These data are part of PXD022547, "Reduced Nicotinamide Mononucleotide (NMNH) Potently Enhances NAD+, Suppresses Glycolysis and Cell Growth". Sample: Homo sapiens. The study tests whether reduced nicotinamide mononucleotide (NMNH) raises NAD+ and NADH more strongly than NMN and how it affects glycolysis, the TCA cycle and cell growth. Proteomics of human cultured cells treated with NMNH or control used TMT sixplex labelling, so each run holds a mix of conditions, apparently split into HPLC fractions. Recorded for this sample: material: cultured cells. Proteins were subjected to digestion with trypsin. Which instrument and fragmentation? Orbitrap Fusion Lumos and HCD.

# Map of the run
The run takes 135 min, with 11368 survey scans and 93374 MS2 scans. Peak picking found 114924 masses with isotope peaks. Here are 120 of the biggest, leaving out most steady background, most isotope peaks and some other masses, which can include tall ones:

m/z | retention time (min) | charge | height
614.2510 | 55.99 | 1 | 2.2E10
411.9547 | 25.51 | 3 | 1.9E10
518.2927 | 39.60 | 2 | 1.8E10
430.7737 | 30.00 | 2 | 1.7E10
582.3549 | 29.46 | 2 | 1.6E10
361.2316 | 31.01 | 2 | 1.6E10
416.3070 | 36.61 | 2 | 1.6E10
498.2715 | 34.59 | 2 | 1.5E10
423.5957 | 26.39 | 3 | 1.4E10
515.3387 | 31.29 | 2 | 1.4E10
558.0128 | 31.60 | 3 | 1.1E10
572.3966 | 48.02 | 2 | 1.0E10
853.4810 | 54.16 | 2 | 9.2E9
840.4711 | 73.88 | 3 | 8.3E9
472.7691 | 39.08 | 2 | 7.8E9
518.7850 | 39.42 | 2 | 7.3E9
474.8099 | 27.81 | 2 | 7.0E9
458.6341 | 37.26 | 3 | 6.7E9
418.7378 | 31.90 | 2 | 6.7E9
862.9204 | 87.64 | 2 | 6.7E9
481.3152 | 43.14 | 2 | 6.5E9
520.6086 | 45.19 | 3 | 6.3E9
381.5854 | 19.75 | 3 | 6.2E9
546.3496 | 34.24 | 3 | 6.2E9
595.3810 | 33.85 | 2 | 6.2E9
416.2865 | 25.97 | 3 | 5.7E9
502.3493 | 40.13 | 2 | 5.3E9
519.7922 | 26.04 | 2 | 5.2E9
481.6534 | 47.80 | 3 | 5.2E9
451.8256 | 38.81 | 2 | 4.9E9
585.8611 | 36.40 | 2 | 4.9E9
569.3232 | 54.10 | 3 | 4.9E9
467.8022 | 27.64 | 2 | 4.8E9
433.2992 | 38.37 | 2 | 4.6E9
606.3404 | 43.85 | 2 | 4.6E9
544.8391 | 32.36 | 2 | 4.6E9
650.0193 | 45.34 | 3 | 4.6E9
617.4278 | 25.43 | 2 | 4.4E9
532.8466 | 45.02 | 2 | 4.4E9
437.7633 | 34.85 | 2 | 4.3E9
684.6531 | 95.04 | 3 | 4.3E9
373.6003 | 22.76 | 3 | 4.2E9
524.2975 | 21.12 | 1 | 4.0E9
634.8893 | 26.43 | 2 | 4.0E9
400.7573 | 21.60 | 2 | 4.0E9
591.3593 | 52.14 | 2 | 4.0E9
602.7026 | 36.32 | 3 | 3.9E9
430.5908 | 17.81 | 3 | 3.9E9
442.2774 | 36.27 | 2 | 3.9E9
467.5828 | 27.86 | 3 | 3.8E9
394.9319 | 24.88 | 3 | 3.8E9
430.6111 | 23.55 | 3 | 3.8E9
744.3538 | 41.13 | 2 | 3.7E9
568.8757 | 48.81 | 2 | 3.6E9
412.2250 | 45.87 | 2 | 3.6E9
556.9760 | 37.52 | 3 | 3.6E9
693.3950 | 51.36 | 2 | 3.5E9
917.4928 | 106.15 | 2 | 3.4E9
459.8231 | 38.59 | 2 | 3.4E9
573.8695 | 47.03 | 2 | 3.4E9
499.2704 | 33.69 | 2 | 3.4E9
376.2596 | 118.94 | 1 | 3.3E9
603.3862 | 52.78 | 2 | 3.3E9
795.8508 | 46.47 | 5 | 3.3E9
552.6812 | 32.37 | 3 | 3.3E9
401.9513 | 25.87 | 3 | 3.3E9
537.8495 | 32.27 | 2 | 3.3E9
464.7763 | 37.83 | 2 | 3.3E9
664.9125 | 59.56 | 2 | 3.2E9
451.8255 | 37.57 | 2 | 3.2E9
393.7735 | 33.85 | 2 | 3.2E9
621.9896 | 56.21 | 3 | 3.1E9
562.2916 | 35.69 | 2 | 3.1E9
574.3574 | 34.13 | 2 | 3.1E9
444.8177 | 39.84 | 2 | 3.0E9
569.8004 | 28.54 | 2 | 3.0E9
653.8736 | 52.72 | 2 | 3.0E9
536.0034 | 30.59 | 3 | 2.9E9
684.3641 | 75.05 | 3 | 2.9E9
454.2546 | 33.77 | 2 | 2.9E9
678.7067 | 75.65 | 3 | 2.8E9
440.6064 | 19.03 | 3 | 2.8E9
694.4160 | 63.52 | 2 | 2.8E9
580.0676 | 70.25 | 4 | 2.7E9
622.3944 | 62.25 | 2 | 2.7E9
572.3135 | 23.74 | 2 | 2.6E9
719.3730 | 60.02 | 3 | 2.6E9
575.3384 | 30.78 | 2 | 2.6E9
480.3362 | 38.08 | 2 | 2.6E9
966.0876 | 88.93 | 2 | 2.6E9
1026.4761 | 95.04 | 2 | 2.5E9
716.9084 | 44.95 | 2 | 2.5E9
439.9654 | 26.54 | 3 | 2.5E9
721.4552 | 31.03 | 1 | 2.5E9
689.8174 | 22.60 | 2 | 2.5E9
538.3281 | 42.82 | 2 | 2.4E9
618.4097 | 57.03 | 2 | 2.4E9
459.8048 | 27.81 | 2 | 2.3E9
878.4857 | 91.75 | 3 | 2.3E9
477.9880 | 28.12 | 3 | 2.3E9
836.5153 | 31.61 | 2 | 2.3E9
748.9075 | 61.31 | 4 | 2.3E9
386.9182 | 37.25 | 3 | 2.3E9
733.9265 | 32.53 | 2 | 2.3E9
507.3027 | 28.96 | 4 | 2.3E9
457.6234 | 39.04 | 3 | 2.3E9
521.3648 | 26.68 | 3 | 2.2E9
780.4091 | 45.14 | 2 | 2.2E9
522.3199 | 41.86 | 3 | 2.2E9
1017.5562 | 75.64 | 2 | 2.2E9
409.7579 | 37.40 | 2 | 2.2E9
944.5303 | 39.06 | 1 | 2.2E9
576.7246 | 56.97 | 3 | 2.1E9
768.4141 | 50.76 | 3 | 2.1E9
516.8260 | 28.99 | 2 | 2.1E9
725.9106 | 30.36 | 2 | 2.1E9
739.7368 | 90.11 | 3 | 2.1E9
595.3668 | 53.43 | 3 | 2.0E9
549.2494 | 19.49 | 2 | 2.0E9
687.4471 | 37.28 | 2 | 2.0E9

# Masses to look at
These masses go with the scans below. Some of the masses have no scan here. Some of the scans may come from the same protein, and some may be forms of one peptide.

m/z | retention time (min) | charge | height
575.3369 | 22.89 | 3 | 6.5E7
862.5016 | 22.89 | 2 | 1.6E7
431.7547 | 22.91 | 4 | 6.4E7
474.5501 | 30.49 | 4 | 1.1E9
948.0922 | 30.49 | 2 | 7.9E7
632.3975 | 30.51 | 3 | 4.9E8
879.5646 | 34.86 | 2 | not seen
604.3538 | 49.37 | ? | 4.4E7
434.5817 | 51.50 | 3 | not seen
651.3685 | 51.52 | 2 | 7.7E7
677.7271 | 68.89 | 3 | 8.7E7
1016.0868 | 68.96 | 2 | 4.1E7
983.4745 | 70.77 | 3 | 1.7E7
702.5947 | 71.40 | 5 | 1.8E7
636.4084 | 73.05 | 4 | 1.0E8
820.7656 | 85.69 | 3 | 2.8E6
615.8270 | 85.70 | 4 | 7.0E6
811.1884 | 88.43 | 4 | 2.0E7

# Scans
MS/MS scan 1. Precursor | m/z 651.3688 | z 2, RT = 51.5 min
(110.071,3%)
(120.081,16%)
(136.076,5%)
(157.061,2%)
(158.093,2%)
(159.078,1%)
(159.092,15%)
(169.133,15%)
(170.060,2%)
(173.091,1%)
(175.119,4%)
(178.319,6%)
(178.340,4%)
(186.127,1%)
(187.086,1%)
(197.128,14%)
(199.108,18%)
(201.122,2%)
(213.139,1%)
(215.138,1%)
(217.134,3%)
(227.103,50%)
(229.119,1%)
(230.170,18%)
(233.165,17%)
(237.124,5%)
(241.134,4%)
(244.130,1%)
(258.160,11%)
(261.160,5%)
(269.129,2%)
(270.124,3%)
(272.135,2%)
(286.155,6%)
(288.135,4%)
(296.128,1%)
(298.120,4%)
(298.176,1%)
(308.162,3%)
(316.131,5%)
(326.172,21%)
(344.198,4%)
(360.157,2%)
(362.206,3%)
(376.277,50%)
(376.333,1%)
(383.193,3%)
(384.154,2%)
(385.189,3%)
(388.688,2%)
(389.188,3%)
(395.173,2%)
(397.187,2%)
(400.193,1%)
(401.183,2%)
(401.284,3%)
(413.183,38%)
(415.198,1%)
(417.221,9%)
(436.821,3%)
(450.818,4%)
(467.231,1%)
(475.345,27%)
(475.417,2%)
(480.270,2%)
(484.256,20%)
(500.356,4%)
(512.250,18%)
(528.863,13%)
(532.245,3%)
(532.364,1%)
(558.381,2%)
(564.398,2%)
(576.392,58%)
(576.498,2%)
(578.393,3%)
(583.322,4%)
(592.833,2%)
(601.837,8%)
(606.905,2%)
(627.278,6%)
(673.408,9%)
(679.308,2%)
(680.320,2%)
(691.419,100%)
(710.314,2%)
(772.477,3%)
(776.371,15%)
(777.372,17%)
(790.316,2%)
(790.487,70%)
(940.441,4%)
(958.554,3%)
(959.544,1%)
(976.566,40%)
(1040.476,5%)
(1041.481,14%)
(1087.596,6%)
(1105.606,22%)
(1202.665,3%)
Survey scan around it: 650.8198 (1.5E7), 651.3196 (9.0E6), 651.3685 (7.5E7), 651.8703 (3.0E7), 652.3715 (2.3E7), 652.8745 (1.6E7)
Potential peptides: {"VPEWVDTVK[TMT6plex]": "99%"}
Peak annotations: [(159.092, "imm. W"), (169.133, "a2"), (197.128, "b2"), (199.108, "internal-PE-CO"), (201.122, "internal-TV"), (227.103, "internal-PE"), (230.170, "intact tag"), (258.160, "internal-WV-CO"), (286.155, "internal-WV"), (288.135, "internal-EW-CO"), (298.120, "internal-EW-H2O"), (298.176, "a3"), (308.162, "b3-H2O"), (316.131, "internal-EW"), (326.172, "b3"), (376.277, "y1"), (395.173, "internal-PEW-H2O"), (397.187, "internal-EWV-H2O"), (401.183, "internal-WVD"), (413.183, "internal-PEW"), (415.198, "internal-EWV"), (475.345, "y2"), (480.270, "y6-NH3++"), (484.256, "a4"), (512.250, "b4"), (558.381, "y3-H2O"), (576.392, "y3"), (592.833, "y8-H2O++"), (601.837, "y8++"), (627.278, "internal-PEWVD"), (673.408, "y4-H2O"), (691.419, "y4"), (772.477, "y5-H2O"), (790.487, "y5"), (958.554, "y6-H2O"), (959.544, "y6-NH3"), (976.566, "y6"), (1087.596, "y7-H2O"), (1105.606, "y7"), (1202.665, "y8")]

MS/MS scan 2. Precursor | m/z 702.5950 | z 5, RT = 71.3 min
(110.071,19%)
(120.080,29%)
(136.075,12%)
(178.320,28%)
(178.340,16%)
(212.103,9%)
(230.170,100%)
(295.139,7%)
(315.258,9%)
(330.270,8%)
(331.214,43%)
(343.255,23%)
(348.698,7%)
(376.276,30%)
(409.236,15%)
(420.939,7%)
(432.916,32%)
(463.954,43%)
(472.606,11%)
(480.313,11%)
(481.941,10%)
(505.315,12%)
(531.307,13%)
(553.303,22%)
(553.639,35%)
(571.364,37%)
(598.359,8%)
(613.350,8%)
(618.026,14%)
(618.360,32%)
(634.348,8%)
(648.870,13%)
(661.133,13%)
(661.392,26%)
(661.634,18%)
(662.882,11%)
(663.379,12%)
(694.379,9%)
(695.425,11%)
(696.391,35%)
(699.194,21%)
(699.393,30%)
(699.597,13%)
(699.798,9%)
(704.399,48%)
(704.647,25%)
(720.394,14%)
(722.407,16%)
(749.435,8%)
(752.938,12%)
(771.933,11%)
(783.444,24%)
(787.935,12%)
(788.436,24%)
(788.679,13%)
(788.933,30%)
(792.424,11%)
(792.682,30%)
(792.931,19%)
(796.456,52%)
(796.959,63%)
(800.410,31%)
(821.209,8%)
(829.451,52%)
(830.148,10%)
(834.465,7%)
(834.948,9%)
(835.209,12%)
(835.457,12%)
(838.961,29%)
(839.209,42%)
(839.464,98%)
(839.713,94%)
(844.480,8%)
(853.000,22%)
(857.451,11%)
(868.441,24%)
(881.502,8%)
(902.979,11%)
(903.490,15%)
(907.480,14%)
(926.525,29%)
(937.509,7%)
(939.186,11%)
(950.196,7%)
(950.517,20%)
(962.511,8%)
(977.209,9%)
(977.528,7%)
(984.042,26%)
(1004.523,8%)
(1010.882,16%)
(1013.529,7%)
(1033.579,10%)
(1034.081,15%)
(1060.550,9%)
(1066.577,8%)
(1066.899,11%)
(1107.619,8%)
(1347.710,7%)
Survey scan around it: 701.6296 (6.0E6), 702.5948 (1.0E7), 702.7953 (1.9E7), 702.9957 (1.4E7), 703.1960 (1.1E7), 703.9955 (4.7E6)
Potential peptides: unknown

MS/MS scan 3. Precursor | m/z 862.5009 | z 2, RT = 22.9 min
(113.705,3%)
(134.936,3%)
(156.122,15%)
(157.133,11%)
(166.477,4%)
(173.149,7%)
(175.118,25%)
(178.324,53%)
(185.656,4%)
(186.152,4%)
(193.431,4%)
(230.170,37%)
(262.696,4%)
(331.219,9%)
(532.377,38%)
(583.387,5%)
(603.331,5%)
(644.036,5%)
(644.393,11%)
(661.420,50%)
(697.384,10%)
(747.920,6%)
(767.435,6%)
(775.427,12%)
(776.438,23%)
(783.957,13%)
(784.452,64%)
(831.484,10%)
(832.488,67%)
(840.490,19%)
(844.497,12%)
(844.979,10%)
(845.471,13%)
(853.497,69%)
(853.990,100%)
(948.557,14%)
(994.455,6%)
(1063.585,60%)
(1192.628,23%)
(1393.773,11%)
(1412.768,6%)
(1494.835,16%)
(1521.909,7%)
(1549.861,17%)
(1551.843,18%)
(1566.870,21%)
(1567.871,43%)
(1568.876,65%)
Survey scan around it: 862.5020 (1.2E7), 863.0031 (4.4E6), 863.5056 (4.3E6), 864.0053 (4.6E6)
Potential peptides: {"[TMT6plex]-TMK[TMT6plex]EDEK[TMT6plex]R": "98%"}
Peak annotations: [(175.118, "y1"), (230.170, "intact tag"), (331.219, "b1"), (532.377, "y2"), (644.393, "y3-NH3"), (661.420, "y3"), (697.384, "y7++"), (776.438, "y4"), (853.497, "prec-H2O++"), (853.990, "prec-NH3++"), (948.557, "b4"), (1063.585, "b5"), (1192.628, "b6"), (1393.773, "y7"), (1549.861, "b7")]

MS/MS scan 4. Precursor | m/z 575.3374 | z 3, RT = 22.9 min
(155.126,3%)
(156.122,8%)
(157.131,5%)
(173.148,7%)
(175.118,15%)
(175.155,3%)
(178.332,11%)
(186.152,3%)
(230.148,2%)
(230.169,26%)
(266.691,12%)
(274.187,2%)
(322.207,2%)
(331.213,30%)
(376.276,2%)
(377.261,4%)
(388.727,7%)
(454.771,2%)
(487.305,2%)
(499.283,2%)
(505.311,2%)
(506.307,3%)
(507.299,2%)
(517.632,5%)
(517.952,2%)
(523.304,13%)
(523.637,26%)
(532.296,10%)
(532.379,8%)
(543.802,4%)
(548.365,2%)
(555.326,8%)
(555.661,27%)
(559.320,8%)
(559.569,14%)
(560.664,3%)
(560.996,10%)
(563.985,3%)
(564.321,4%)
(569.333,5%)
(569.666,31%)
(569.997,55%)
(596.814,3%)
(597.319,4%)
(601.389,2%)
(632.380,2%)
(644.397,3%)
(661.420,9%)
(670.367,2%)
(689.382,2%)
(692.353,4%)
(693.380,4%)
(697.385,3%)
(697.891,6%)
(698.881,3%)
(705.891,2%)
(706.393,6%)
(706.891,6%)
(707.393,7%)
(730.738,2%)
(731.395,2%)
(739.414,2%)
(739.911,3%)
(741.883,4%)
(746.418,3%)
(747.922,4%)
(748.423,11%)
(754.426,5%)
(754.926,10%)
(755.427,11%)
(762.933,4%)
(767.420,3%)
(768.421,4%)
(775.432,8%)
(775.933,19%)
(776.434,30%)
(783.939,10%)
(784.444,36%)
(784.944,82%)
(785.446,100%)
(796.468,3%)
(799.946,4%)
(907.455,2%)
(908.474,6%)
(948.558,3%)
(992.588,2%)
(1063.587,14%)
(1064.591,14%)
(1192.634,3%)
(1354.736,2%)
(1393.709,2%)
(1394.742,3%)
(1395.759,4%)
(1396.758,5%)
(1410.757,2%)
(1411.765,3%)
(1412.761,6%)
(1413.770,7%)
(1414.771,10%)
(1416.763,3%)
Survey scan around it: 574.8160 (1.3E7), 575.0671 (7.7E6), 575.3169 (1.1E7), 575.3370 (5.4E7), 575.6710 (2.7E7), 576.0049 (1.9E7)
The same neutral mass as scan 3, at another charge and at about the same time. The peaks in common include that scan's b4, b5, b6, y1, y2, y3, y4 and y7++.
Potential peptides: {"[TMT6plex]-TMK[TMT6plex]EDEK[TMT6plex]R": "98%"}
Peak annotations: [(175.118, "y1"), (230.169, "intact tag"), (266.691, "y2++"), (322.207, "y3-H2O++"), (331.213, "b1"), (388.727, "y4++"), (532.296, "b5++"), (532.379, "y2"), (569.333, "prec-H2O+++"), (569.666, "prec-NH3+++"), (569.997, "prec-NH3+++ isotope"), (596.814, "b6++"), (597.319, "b6++ isotope"), (644.397, "y3-NH3"), (661.420, "y3"), (697.385, "y7++"), (775.432, "b7++"), (776.434, "y4"), (948.558, "b4"), (1063.587, "b5"), (1064.591, "b5 isotope"), (1192.634, "b6")]

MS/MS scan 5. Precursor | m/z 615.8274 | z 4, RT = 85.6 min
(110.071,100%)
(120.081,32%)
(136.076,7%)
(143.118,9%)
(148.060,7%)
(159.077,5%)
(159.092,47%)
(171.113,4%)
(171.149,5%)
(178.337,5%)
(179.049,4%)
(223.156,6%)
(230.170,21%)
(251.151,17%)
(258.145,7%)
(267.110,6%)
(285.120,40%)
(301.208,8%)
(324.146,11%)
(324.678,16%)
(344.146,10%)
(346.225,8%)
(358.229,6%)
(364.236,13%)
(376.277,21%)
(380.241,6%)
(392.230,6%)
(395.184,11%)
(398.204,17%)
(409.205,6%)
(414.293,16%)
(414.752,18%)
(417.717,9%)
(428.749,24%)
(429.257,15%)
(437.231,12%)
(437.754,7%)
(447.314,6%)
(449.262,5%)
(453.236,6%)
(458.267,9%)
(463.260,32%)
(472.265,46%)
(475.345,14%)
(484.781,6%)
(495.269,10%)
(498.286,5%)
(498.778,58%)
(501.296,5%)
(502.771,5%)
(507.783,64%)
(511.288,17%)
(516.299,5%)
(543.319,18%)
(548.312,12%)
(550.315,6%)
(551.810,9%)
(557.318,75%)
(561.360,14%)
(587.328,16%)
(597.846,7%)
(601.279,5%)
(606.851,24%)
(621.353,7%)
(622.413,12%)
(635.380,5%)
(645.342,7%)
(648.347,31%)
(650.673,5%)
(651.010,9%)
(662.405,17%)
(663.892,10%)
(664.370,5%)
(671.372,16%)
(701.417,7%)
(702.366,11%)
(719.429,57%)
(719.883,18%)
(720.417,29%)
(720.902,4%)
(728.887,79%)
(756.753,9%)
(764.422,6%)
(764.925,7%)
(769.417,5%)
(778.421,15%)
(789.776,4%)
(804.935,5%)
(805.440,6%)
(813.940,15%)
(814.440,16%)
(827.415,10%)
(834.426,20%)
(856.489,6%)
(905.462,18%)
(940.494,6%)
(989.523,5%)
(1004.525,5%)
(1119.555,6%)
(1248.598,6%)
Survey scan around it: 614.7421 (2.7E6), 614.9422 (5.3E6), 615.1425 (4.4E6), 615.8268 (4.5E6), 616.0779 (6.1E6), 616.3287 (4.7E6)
Potential peptides: {"[TMT6plex]-AIFTGHSAVVEDVAWHLLHE": "99%"}
Peak annotations: [(110.071, "imm. H"), (120.081, "imm. F"), (143.118, "internal-AV-CO"), (148.060, "y1"), (159.077, "internal-TG"), (159.092, "imm. W"), (171.113, "internal-AV"), (223.156, "internal-HL-CO"), (230.170, "intact tag"), (251.151, "internal-HL"), (258.145, "internal-SAV"), (267.110, "y2-H2O"), (285.120, "y2"), (301.208, "b1"), (324.146, "internal-WH"), (324.678, "y5++"), (344.146, "internal-VED"), (364.236, "internal-HLL"), (395.184, "internal-AWH"), (398.204, "y3"), (414.293, "b2"), (417.717, "y6++"), (428.749, "b6++"), (437.231, "internal-WHL"), (453.236, "y7++"), (463.260, "b7-H2O++"), (472.265, "b7++"), (498.778, "b8-H2O++"), (501.296, "internal-HLLH"), (502.771, "y8++"), (507.783, "b8++"), (511.288, "y4"), (548.312, "b9-H2O++"), (550.315, "internal-WHLL"), (557.318, "b9++"), (561.360, "b3"), (597.846, "b10-H2O++"), (606.851, "b10++"), (648.347, "y5"), (650.673, "b16+++"), (651.010, "b16+++ isotope"), (662.405, "b4"), (671.372, "b11++"), (701.417, "b5-H2O"), (719.429, "b5"), (719.883, "b12-H2O++"), (728.887, "b12++"), (769.417, "b13-H2O++"), (778.421, "b13++"), (804.935, "b14-H2O++"), (805.440, "b14-H2O++ isotope"), (813.940, "b14++"), (814.440, "b14++ isotope"), (834.426, "y6"), (856.489, "b6"), (905.462, "y7"), (1004.525, "y8"), (1119.555, "y9"), (1248.598, "y10")]

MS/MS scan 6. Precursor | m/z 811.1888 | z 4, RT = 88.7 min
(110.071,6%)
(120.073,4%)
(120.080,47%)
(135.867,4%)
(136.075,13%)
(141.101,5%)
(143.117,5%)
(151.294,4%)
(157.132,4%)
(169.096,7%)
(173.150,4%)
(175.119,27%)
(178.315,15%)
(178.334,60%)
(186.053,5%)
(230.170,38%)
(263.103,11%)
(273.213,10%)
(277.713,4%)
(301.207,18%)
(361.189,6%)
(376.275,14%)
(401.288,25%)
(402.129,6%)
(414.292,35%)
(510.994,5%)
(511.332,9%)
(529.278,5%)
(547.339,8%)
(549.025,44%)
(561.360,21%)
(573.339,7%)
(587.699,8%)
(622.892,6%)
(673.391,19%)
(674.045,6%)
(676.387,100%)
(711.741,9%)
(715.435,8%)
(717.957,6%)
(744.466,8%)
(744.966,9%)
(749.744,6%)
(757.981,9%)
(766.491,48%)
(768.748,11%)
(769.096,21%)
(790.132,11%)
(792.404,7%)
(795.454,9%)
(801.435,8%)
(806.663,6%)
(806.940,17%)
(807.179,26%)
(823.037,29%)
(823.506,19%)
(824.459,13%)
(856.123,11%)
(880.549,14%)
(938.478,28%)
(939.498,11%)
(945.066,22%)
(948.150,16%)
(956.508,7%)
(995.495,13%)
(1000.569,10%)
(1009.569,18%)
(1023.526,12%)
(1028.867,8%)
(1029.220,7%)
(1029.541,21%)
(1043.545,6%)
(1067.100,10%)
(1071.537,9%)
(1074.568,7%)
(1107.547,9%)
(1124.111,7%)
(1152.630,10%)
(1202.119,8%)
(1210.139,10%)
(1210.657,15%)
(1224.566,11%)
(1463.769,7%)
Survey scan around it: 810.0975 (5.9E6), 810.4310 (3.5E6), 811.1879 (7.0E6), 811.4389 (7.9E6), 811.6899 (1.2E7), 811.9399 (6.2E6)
Potential peptides: {"[TMT6plex]-ALFDFN[Deamidated]GNDEEDLPFK[TMT6plex]K[TMT6plex]GDILR": "98%"}
Peak annotations: [(120.080, "imm. F"), (175.119, "y1"), (230.170, "intact tag"), (263.103, "internal-FD"), (273.213, "a1"), (301.207, "b1"), (401.288, "y3"), (414.292, "b2"), (511.332, "y9+++"), (549.025, "y10+++"), (561.360, "b3"), (573.339, "y5"), (673.391, "y13+++"), (676.387, "b4"), (711.741, "y14+++"), (717.957, "y8++"), (749.744, "y15+++"), (757.981, "y9-NH3++"), (766.491, "y9++"), (768.748, "y16+++"), (806.940, "prec-NH3++++"), (823.037, "y10++"), (856.123, "y18+++"), (880.549, "y11++"), (938.478, "b6"), (945.066, "y12++"), (995.495, "b7"), (1000.569, "y13-H2O++"), (1009.569, "y13++"), (1067.100, "y14++"), (1124.111, "y15++"), (1152.630, "y16++"), (1210.139, "y17++"), (1224.566, "b9")]

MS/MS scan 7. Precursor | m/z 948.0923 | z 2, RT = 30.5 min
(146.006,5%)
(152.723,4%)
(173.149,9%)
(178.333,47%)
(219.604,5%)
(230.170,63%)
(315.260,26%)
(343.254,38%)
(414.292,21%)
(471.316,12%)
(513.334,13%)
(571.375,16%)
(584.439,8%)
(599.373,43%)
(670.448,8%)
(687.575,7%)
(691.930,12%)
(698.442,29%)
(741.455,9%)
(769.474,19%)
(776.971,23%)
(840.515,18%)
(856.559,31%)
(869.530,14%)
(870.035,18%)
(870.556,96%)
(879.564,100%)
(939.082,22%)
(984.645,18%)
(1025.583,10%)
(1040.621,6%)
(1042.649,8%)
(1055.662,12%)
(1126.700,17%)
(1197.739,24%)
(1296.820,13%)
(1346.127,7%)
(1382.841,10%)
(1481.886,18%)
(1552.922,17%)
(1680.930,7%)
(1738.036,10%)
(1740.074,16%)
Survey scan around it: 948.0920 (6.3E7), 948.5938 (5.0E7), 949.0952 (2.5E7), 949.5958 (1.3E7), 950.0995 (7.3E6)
Potential peptides: {"[TMT6plex]-IAGQVAAANK[TMT6plex]K[TMT6plex]H": "99%"}
Peak annotations: [(230.170, "intact tag"), (315.260, "a1"), (343.254, "b1"), (414.292, "b2"), (471.316, "b3"), (513.334, "y2"), (571.375, "a4"), (599.373, "b4"), (670.448, "a5"), (691.930, "b10++"), (698.442, "b5"), (741.455, "y10++"), (769.474, "b6"), (776.971, "y11++"), (840.515, "b7"), (870.556, "b11++"), (939.082, "prec-H2O++"), (984.645, "y4"), (1025.583, "b9"), (1055.662, "y5"), (1126.700, "y6"), (1197.739, "y7"), (1296.820, "y8"), (1382.841, "b10"), (1481.886, "y10"), (1552.922, "y11")]

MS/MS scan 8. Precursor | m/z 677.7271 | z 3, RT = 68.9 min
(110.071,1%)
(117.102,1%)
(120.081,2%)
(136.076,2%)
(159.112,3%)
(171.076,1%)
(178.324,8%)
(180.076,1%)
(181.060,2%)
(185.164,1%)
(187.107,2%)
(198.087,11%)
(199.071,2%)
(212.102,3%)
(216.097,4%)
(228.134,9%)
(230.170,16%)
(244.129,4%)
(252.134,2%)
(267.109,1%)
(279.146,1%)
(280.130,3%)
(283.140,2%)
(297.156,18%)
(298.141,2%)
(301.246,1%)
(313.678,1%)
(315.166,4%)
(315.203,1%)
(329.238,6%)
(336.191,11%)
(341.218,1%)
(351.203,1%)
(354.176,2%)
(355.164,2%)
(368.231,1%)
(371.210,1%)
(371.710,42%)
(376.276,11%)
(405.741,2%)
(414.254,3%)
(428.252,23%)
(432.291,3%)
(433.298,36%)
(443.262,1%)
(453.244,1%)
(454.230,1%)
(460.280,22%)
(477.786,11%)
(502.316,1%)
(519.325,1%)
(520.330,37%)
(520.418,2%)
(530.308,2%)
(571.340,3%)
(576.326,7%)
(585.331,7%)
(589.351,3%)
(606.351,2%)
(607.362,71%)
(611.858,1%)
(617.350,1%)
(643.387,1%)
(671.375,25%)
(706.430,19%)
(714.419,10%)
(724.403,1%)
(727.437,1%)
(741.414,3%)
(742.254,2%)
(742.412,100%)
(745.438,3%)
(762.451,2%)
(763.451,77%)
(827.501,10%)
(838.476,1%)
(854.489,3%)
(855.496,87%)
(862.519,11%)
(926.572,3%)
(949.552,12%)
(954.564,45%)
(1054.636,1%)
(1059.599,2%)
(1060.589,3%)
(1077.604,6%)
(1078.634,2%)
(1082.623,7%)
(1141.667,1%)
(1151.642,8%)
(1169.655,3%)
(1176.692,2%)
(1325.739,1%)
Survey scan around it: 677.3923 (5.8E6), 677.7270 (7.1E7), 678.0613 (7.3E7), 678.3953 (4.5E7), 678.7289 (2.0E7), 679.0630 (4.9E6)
Potential peptides: {"[TMT6plex]-VMPNAIVQSVGVSSGK[TMT6plex]": "99%"}
Peak annotations: [(159.112, "internal-SV-CO"), (187.107, "internal-SV"), (198.087, "internal-QS-H2O"), (212.102, "internal-PN"), (216.097, "internal-QS"), (228.134, "internal-VQ"), (230.170, "intact tag"), (244.129, "internal-SVG"), (283.140, "internal-PNA"), (297.156, "internal-VQS-H2O"), (301.246, "a1"), (315.166, "internal-VQS"), (329.238, "b1"), (341.218, "internal-IVQ"), (376.276, "y1"), (428.252, "internal-IVQS"), (433.298, "y2"), (460.280, "b2"), (502.316, "y3-H2O"), (520.330, "y3"), (530.308, "y9-H2O++"), (589.351, "y4-H2O"), (607.362, "y4"), (671.375, "b4"), (706.430, "y5"), (714.419, "a5"), (724.403, "b5-H2O"), (742.412, "b5"), (745.438, "y6-H2O"), (763.451, "y6"), (827.501, "a6"), (838.476, "b6-NH3"), (855.496, "b6"), (862.519, "y7"), (926.572, "a7"), (949.552, "y8"), (954.564, "b7"), (1054.636, "a8"), (1059.599, "y9-H2O"), (1060.589, "y9-NH3"), (1077.604, "y9"), (1082.623, "b8"), (1141.667, "a9"), (1151.642, "b9-H2O"), (1169.655, "b9"), (1325.739, "b11")]

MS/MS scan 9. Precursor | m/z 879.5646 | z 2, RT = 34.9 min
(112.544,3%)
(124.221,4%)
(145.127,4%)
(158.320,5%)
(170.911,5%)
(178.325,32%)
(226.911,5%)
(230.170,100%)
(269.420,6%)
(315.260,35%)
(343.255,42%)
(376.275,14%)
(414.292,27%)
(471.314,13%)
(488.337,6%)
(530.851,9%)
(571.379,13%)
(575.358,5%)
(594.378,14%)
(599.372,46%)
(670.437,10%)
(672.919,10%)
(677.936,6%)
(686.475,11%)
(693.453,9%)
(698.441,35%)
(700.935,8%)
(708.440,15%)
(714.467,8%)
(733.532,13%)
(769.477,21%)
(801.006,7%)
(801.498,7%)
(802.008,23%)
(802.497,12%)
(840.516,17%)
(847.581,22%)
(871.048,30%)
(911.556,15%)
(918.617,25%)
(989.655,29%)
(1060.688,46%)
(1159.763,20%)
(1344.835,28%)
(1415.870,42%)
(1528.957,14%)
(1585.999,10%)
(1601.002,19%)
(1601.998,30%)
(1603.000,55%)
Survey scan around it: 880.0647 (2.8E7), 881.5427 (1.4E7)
Compared with scan 7, the neutral mass is about 137.06 Da lighter. Shared peaks include that scan's b1, b2, b3, b4, b5, b6 and b7. Shifted by that mass: that scan's y2 to 376.275 (y1 here), y4 to 847.581 (y3 here), y5 to 918.617 (y4 here), y6 to 989.655 (y5 here), y7 to 1060.688 (y6 here).
Potential peptides: {"[TMT6plex]-IAGQVAAANK[TMT6plex]K[TMT6plex]": "99%"}
Peak annotations: [(230.170, "intact tag"), (315.260, "a1"), (343.255, "b1"), (376.275, "y1"), (414.292, "b2"), (471.314, "b3"), (530.851, "y6++"), (571.379, "a4"), (599.372, "b4"), (672.919, "y9++"), (698.441, "b5"), (708.440, "y10++"), (733.532, "y2"), (769.477, "b6"), (840.516, "b7"), (847.581, "y3"), (871.048, "prec-NH3++"), (911.556, "b8"), (918.617, "y4"), (989.655, "y5"), (1060.688, "y6"), (1159.763, "y7"), (1344.835, "y9"), (1415.870, "y10")]

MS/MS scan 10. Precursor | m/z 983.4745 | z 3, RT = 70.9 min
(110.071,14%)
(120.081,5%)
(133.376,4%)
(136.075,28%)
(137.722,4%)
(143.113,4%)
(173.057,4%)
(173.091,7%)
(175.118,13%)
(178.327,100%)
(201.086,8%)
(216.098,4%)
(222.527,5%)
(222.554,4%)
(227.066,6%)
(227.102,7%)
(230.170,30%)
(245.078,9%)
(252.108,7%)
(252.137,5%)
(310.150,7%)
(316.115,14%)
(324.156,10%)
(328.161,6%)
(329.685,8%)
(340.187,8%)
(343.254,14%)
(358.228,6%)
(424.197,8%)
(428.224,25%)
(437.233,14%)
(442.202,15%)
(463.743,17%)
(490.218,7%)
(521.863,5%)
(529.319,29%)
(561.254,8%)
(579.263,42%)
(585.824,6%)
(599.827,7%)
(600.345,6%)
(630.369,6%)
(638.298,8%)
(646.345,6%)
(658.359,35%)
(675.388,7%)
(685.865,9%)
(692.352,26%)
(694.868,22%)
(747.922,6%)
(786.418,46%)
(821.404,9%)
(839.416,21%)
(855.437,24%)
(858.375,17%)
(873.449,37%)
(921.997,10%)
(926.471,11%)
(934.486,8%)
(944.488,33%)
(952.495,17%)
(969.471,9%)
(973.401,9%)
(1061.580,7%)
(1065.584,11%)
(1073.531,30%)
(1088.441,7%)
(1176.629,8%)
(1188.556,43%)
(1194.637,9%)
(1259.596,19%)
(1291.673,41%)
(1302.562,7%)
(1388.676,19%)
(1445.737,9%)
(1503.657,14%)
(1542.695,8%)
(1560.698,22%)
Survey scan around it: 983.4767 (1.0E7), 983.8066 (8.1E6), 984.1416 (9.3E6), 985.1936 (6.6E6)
Potential peptides: {"[TMT6plex]-IGEEQSAEDAEDGPPELLFIHGGHTA": "99%"}
Peak annotations: [(110.071, "imm. H"), (120.081, "imm. F"), (173.057, "internal-DG"), (173.091, "y2-H2O"), (201.086, "internal-AE"), (216.098, "internal-QS"), (227.066, "internal-ED-H2O"), (227.102, "internal-PE"), (230.170, "intact tag"), (245.078, "internal-ED"), (252.108, "internal-HGG"), (310.150, "y3-H2O"), (316.115, "internal-GEE"), (324.156, "internal-PPE"), (328.161, "y3"), (340.187, "internal-PEL"), (343.254, "b1"), (424.197, "y5-H2O"), (442.202, "y5"), (529.319, "b3"), (561.254, "y6-H2O"), (579.263, "y6"), (630.369, "a4"), (646.345, "y12++"), (658.359, "b4"), (685.865, "y13-H2O++"), (692.352, "y7"), (694.868, "y13++"), (786.418, "b5"), (821.404, "y8-H2O"), (839.416, "y8"), (855.437, "b6-H2O"), (873.449, "b6"), (926.471, "b7-H2O"), (934.486, "y9-H2O"), (944.488, "b7"), (952.495, "y9"), (1065.584, "y10"), (1073.531, "b8"), (1176.629, "y11-H2O"), (1188.556, "b9"), (1194.637, "y11"), (1259.596, "b10"), (1291.673, "y12"), (1445.737, "y14"), (1503.657, "b12"), (1560.698, "b13")]

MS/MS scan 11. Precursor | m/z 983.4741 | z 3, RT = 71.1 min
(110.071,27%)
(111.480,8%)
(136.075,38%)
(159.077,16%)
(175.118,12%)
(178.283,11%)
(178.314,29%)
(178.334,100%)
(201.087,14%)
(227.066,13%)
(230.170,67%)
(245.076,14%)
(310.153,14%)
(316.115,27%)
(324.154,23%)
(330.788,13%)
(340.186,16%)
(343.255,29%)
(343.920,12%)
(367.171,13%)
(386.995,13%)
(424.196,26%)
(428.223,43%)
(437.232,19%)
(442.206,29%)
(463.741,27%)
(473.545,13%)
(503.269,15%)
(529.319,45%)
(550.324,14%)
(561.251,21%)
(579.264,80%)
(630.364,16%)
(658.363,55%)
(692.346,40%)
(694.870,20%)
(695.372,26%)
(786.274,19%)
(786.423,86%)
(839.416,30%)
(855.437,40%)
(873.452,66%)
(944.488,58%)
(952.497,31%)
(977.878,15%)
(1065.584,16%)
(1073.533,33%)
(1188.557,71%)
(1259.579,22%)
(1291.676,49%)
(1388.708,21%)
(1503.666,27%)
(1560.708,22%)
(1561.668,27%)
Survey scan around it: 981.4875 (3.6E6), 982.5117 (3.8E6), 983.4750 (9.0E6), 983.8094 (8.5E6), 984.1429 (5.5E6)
Same precursor as scan 10 and at about the same time. Shared peaks include that scan's y5, y6, y7, y8, y9, y10, y12 and y13++.
Potential peptides: {"[TMT6plex]-IGEEQSAEDAEDGPPELLFIHGGHTA": "99%"}
Peak annotations: [(110.071, "imm. H"), (159.077, "internal-SA"), (201.087, "internal-AE"), (227.066, "internal-ED-H2O"), (230.170, "intact tag"), (245.076, "internal-ED"), (310.153, "y3-H2O"), (316.115, "internal-GEE"), (324.154, "internal-PPE"), (340.186, "internal-PEL"), (343.255, "b1"), (367.171, "y4-H2O"), (424.196, "y5-H2O"), (442.206, "y5"), (529.319, "b3"), (550.324, "internal-PPELL"), (561.251, "y6-H2O"), (579.264, "y6"), (630.364, "a4"), (658.363, "b4"), (692.346, "y7"), (694.870, "y13++"), (695.372, "y13++ isotope"), (786.423, "b5"), (839.416, "y8"), (855.437, "b6-H2O"), (873.452, "b6"), (944.488, "b7"), (952.497, "y9"), (1065.584, "y10"), (1073.533, "b8"), (1188.557, "b9"), (1291.676, "y12"), (1503.666, "b12")]

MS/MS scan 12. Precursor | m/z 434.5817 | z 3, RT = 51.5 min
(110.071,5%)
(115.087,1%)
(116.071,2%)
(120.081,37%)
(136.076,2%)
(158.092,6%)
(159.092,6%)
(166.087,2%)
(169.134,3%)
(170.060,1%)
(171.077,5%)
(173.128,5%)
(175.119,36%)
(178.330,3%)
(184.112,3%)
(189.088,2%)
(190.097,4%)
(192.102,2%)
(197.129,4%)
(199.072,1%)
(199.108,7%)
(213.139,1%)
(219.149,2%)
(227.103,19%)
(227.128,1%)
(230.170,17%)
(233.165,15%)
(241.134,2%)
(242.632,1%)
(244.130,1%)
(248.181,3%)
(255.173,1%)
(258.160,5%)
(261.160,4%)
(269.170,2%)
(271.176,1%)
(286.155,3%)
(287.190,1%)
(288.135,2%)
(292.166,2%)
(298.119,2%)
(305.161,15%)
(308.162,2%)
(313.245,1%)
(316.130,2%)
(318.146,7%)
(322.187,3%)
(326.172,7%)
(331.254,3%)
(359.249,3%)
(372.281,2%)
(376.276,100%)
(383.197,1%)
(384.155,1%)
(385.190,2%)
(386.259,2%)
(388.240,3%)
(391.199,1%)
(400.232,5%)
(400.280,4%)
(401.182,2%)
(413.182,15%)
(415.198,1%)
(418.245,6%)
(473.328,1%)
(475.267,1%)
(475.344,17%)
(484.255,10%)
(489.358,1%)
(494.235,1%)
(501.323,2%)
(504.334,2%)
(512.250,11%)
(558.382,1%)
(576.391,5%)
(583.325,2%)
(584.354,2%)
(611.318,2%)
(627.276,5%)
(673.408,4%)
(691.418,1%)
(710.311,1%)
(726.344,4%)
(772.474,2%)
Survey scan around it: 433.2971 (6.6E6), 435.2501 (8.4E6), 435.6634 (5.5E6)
The same neutral mass as scan 1, at another charge and at about the same time. Recurring here: scan 1's b2, b3, b4, y1, y2, y3 and y4.
Potential peptides: {"VPEWVDTVK[TMT6plex]": "99%"}
Peak annotations: [(159.092, "imm. W"), (169.134, "a2"), (197.129, "b2"), (230.170, "intact tag"), (308.162, "b3-H2O"), (326.172, "b3"), (359.249, "y1-NH3"), (376.276, "y1"), (401.182, "internal-WVD"), (413.182, "internal-PEW"), (415.198, "internal-EWV"), (475.344, "y2"), (484.255, "a4"), (494.235, "b4-H2O"), (512.250, "b4"), (558.382, "y3-H2O"), (576.391, "y3"), (583.325, "a5"), (611.318, "b5"), (627.276, "internal-PEWVD"), (673.408, "y4-H2O"), (691.418, "y4"), (726.344, "b6"), (772.474, "y5-H2O")]

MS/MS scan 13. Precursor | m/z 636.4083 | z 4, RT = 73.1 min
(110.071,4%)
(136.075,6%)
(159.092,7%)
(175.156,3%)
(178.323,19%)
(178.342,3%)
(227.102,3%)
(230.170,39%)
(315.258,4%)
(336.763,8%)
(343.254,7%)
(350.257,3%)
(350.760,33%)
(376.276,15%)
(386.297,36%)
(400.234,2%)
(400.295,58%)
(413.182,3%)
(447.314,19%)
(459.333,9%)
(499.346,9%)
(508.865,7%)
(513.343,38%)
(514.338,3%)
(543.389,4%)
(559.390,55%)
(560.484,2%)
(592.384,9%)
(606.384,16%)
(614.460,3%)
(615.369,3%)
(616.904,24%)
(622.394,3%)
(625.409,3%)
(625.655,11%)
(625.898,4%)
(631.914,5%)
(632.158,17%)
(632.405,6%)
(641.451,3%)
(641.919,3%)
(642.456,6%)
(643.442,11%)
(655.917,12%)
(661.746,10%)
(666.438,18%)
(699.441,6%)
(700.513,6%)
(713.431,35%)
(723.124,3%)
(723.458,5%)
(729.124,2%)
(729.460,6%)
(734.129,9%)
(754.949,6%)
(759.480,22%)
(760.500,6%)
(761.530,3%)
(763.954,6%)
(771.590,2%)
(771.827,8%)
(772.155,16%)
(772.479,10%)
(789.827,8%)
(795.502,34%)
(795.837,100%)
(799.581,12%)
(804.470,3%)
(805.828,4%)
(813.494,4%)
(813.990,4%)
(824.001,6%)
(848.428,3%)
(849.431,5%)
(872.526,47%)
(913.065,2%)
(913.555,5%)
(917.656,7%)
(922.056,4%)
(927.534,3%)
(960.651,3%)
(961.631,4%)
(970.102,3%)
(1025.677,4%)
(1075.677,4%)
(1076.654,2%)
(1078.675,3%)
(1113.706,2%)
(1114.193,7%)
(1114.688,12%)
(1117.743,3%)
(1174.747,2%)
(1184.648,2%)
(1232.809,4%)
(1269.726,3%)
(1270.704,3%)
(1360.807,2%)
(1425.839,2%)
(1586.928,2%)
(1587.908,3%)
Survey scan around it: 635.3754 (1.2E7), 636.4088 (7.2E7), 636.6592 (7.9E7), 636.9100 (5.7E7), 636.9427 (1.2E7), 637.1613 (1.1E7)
Potential peptides: {"[TMT6plex]-LK[TMT6plex]VPEWVDTVK[TMT6plex]LAK[TMT6plex]": "99%"}
Peak annotations: [(159.092, "imm. W"), (227.102, "internal-PE"), (230.170, "intact tag"), (315.258, "a1"), (343.254, "b1"), (350.760, "b2++"), (376.276, "y1"), (400.295, "b3++"), (413.182, "internal-PEW"), (447.314, "y2"), (459.333, "y4++"), (508.865, "y5++"), (513.343, "b5++"), (559.390, "y6++"), (606.384, "b6++"), (616.904, "y7++"), (631.914, "prec-H2O++++"), (632.158, "prec-NH3++++"), (632.405, "prec-NH3++++ isotope"), (655.917, "b7++"), (661.746, "b11+++"), (666.438, "y8++"), (699.441, "b12+++"), (700.513, "b2"), (713.431, "b8++"), (723.124, "b13+++"), (723.458, "b13+++ isotope"), (734.129, "y13+++"), (754.949, "b9-H2O++"), (759.480, "y9++"), (763.954, "b9++"), (771.590, "a3"), (799.581, "b3"), (813.494, "b10++"), (813.990, "b10++ isotope"), (824.001, "y10++"), (872.526, "y11++"), (913.555, "y12-NH3++"), (917.656, "y4"), (922.056, "y12++"), (1025.677, "b5"), (1232.809, "y7")]

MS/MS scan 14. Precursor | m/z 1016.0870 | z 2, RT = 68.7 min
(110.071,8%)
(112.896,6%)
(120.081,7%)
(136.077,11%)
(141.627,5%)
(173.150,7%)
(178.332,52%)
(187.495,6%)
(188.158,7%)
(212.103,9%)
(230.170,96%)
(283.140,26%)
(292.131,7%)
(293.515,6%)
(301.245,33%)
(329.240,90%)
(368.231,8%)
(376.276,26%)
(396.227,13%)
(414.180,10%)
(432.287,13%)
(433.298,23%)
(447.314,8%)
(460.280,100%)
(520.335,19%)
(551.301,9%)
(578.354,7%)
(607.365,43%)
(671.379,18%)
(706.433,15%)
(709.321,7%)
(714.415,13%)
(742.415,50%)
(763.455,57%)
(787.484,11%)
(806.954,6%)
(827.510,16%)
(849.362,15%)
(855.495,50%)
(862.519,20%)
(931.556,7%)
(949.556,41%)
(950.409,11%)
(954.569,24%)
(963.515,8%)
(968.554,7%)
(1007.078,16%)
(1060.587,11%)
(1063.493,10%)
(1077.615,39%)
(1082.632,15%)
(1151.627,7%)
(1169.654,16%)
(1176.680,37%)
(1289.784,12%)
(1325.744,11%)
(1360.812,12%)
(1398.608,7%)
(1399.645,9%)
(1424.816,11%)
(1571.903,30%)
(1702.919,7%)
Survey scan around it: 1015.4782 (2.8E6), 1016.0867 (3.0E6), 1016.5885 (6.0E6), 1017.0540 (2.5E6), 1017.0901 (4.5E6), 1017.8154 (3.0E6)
The same neutral mass as scan 8, in a different charge state and at about the same time. The peaks in common include scan 8's y2, y3, y4, y5, y6, y7, y8 and y9.
Potential peptides: {"[TMT6plex]-VMPNAIVQSVGVSSGK[TMT6plex]": "99%"}
Peak annotations: [(212.103, "internal-PN"), (230.170, "intact tag"), (283.140, "internal-PNA"), (301.245, "a1"), (329.240, "b1"), (376.276, "y1"), (396.227, "internal-PNAI"), (414.180, "internal-MPNA"), (432.287, "a2"), (433.298, "y2"), (460.280, "b2"), (520.335, "y3"), (607.365, "y4"), (671.379, "b4"), (706.433, "y5"), (714.415, "a5"), (742.415, "b5"), (763.455, "y6"), (827.510, "a6"), (855.495, "b6"), (862.519, "y7"), (931.556, "y8-H2O"), (949.556, "y8"), (954.569, "b7"), (1007.078, "prec-H2O++"), (1060.587, "y9-NH3"), (1077.615, "y9"), (1082.632, "b8"), (1169.654, "b9"), (1176.680, "y10"), (1289.784, "y11"), (1325.744, "b11"), (1360.812, "y12"), (1424.816, "b12"), (1571.903, "y14"), (1702.919, "y15")]

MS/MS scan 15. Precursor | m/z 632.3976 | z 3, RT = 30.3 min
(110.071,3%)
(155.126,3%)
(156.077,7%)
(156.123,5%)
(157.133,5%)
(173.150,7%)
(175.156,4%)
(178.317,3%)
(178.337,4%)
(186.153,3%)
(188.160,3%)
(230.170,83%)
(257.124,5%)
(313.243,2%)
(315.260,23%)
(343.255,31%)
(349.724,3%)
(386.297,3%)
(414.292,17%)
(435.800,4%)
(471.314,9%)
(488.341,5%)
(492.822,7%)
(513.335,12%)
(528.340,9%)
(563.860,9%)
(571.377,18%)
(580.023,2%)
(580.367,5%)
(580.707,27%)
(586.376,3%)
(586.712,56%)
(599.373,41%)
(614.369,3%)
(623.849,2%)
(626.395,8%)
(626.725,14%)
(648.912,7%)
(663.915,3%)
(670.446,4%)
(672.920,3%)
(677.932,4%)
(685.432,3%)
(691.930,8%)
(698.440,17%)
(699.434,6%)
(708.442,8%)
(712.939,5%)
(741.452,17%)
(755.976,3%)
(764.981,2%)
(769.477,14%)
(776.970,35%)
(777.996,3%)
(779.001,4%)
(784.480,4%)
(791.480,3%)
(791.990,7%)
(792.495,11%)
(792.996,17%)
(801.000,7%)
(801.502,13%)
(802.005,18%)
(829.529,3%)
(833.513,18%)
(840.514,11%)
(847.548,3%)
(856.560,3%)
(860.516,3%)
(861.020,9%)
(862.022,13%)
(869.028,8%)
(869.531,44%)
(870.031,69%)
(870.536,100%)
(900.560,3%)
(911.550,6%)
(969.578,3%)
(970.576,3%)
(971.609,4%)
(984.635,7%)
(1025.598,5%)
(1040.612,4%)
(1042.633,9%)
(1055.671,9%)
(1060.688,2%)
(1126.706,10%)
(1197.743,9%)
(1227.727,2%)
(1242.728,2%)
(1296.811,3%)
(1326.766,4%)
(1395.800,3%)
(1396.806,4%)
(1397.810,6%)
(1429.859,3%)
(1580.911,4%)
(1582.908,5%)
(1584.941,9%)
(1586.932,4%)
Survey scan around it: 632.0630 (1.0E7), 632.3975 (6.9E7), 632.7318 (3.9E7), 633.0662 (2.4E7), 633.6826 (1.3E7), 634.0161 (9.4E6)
Same neutral mass as scan 7, at another charge and at about the same time. The peaks in common include scan 7's y2, y4, y5, y6, y7, y8, y10++ and y11++.
Potential peptides: {"[TMT6plex]-IAGQVAAANK[TMT6plex]K[TMT6plex]H": "99%"}
Peak annotations: [(110.071, "imm. H"), (156.077, "y1"), (230.170, "intact tag"), (257.124, "internal-AGQ"), (315.260, "a1"), (343.255, "b1"), (386.297, "a2"), (414.292, "b2"), (435.800, "y3++"), (471.314, "b3"), (492.822, "y4++"), (513.335, "y2"), (528.340, "y5++"), (563.860, "y6++"), (571.377, "a4"), (599.373, "b4"), (626.395, "prec-H2O+++"), (626.725, "prec-NH3+++"), (648.912, "y8++"), (670.446, "a5"), (691.930, "b10++"), (698.440, "b5"), (712.939, "y9++"), (741.452, "y10++"), (769.477, "b6"), (776.970, "y11++"), (840.514, "b7"), (911.550, "b8"), (984.635, "y4"), (1025.598, "b9"), (1055.671, "y5"), (1126.706, "y6"), (1197.743, "y7"), (1296.811, "y8")]

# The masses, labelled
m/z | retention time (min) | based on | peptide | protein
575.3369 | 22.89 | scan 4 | [TMT6plex]-TMK[TMT6plex]EDEK[TMT6plex]R | AIFM1
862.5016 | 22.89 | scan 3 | [TMT6plex]-TMK[TMT6plex]EDEK[TMT6plex]R | AIFM1
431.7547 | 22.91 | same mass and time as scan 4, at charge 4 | [TMT6plex]-TMK[TMT6plex]EDEK[TMT6plex]R | AIFM1
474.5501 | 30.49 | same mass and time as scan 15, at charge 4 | [TMT6plex]-IAGQVAAANK[TMT6plex]K[TMT6plex]H | RPS19
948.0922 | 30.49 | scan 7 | [TMT6plex]-IAGQVAAANK[TMT6plex]K[TMT6plex]H | RPS19
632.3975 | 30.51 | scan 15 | [TMT6plex]-IAGQVAAANK[TMT6plex]K[TMT6plex]H | RPS19
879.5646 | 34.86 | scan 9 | [TMT6plex]-IAGQVAAANK[TMT6plex]K[TMT6plex] | RPS19
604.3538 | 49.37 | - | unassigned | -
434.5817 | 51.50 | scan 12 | VPEWVDTVK[TMT6plex] | RPS19
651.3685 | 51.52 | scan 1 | VPEWVDTVK[TMT6plex] | RPS19
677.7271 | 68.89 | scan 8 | [TMT6plex]-VMPNAIVQSVGVSSGK[TMT6plex] | AIFM1
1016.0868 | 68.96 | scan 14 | [TMT6plex]-VMPNAIVQSVGVSSGK[TMT6plex] | AIFM1
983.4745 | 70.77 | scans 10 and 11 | [TMT6plex]-IGEEQSAEDAEDGPPELLFIHGGHTA | RBBP7
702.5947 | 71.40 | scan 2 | unassigned | -
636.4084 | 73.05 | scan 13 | [TMT6plex]-LK[TMT6plex]VPEWVDTVK[TMT6plex]LAK[TMT6plex] | RPS19
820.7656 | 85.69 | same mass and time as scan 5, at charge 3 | [TMT6plex]-AIFTGHSAVVEDVAWHLLHE | RBBP7
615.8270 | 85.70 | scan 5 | [TMT6plex]-AIFTGHSAVVEDVAWHLLHE | RBBP7
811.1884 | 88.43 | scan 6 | [TMT6plex]-ALFDFN[Deamidated]GNDEEDLPFK[TMT6plex]K[TMT6plex]GDILR | CRK

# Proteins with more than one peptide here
- Scans 1, 7, 9, 12, 13 and 15: 4 peptides of Small ribosomal subunit protein eS19 (RPS19, P39019). These scans cover residues 28-41 and 134-145 of its 145 residues.
- Scans 3, 4, 8 and 14: 2 peptides of Apoptosis-inducing factor 1, mitochondrial (AIFM1, O95831). These scans cover residues 87-94 and 363-378 of its 613 residues.
- Scans 5, 10 and 11: 2 peptides of Histone-binding protein RBBP7 (RBBP7, Q16576). These scans cover residues 220-239 and 349-374 of its 425 residues.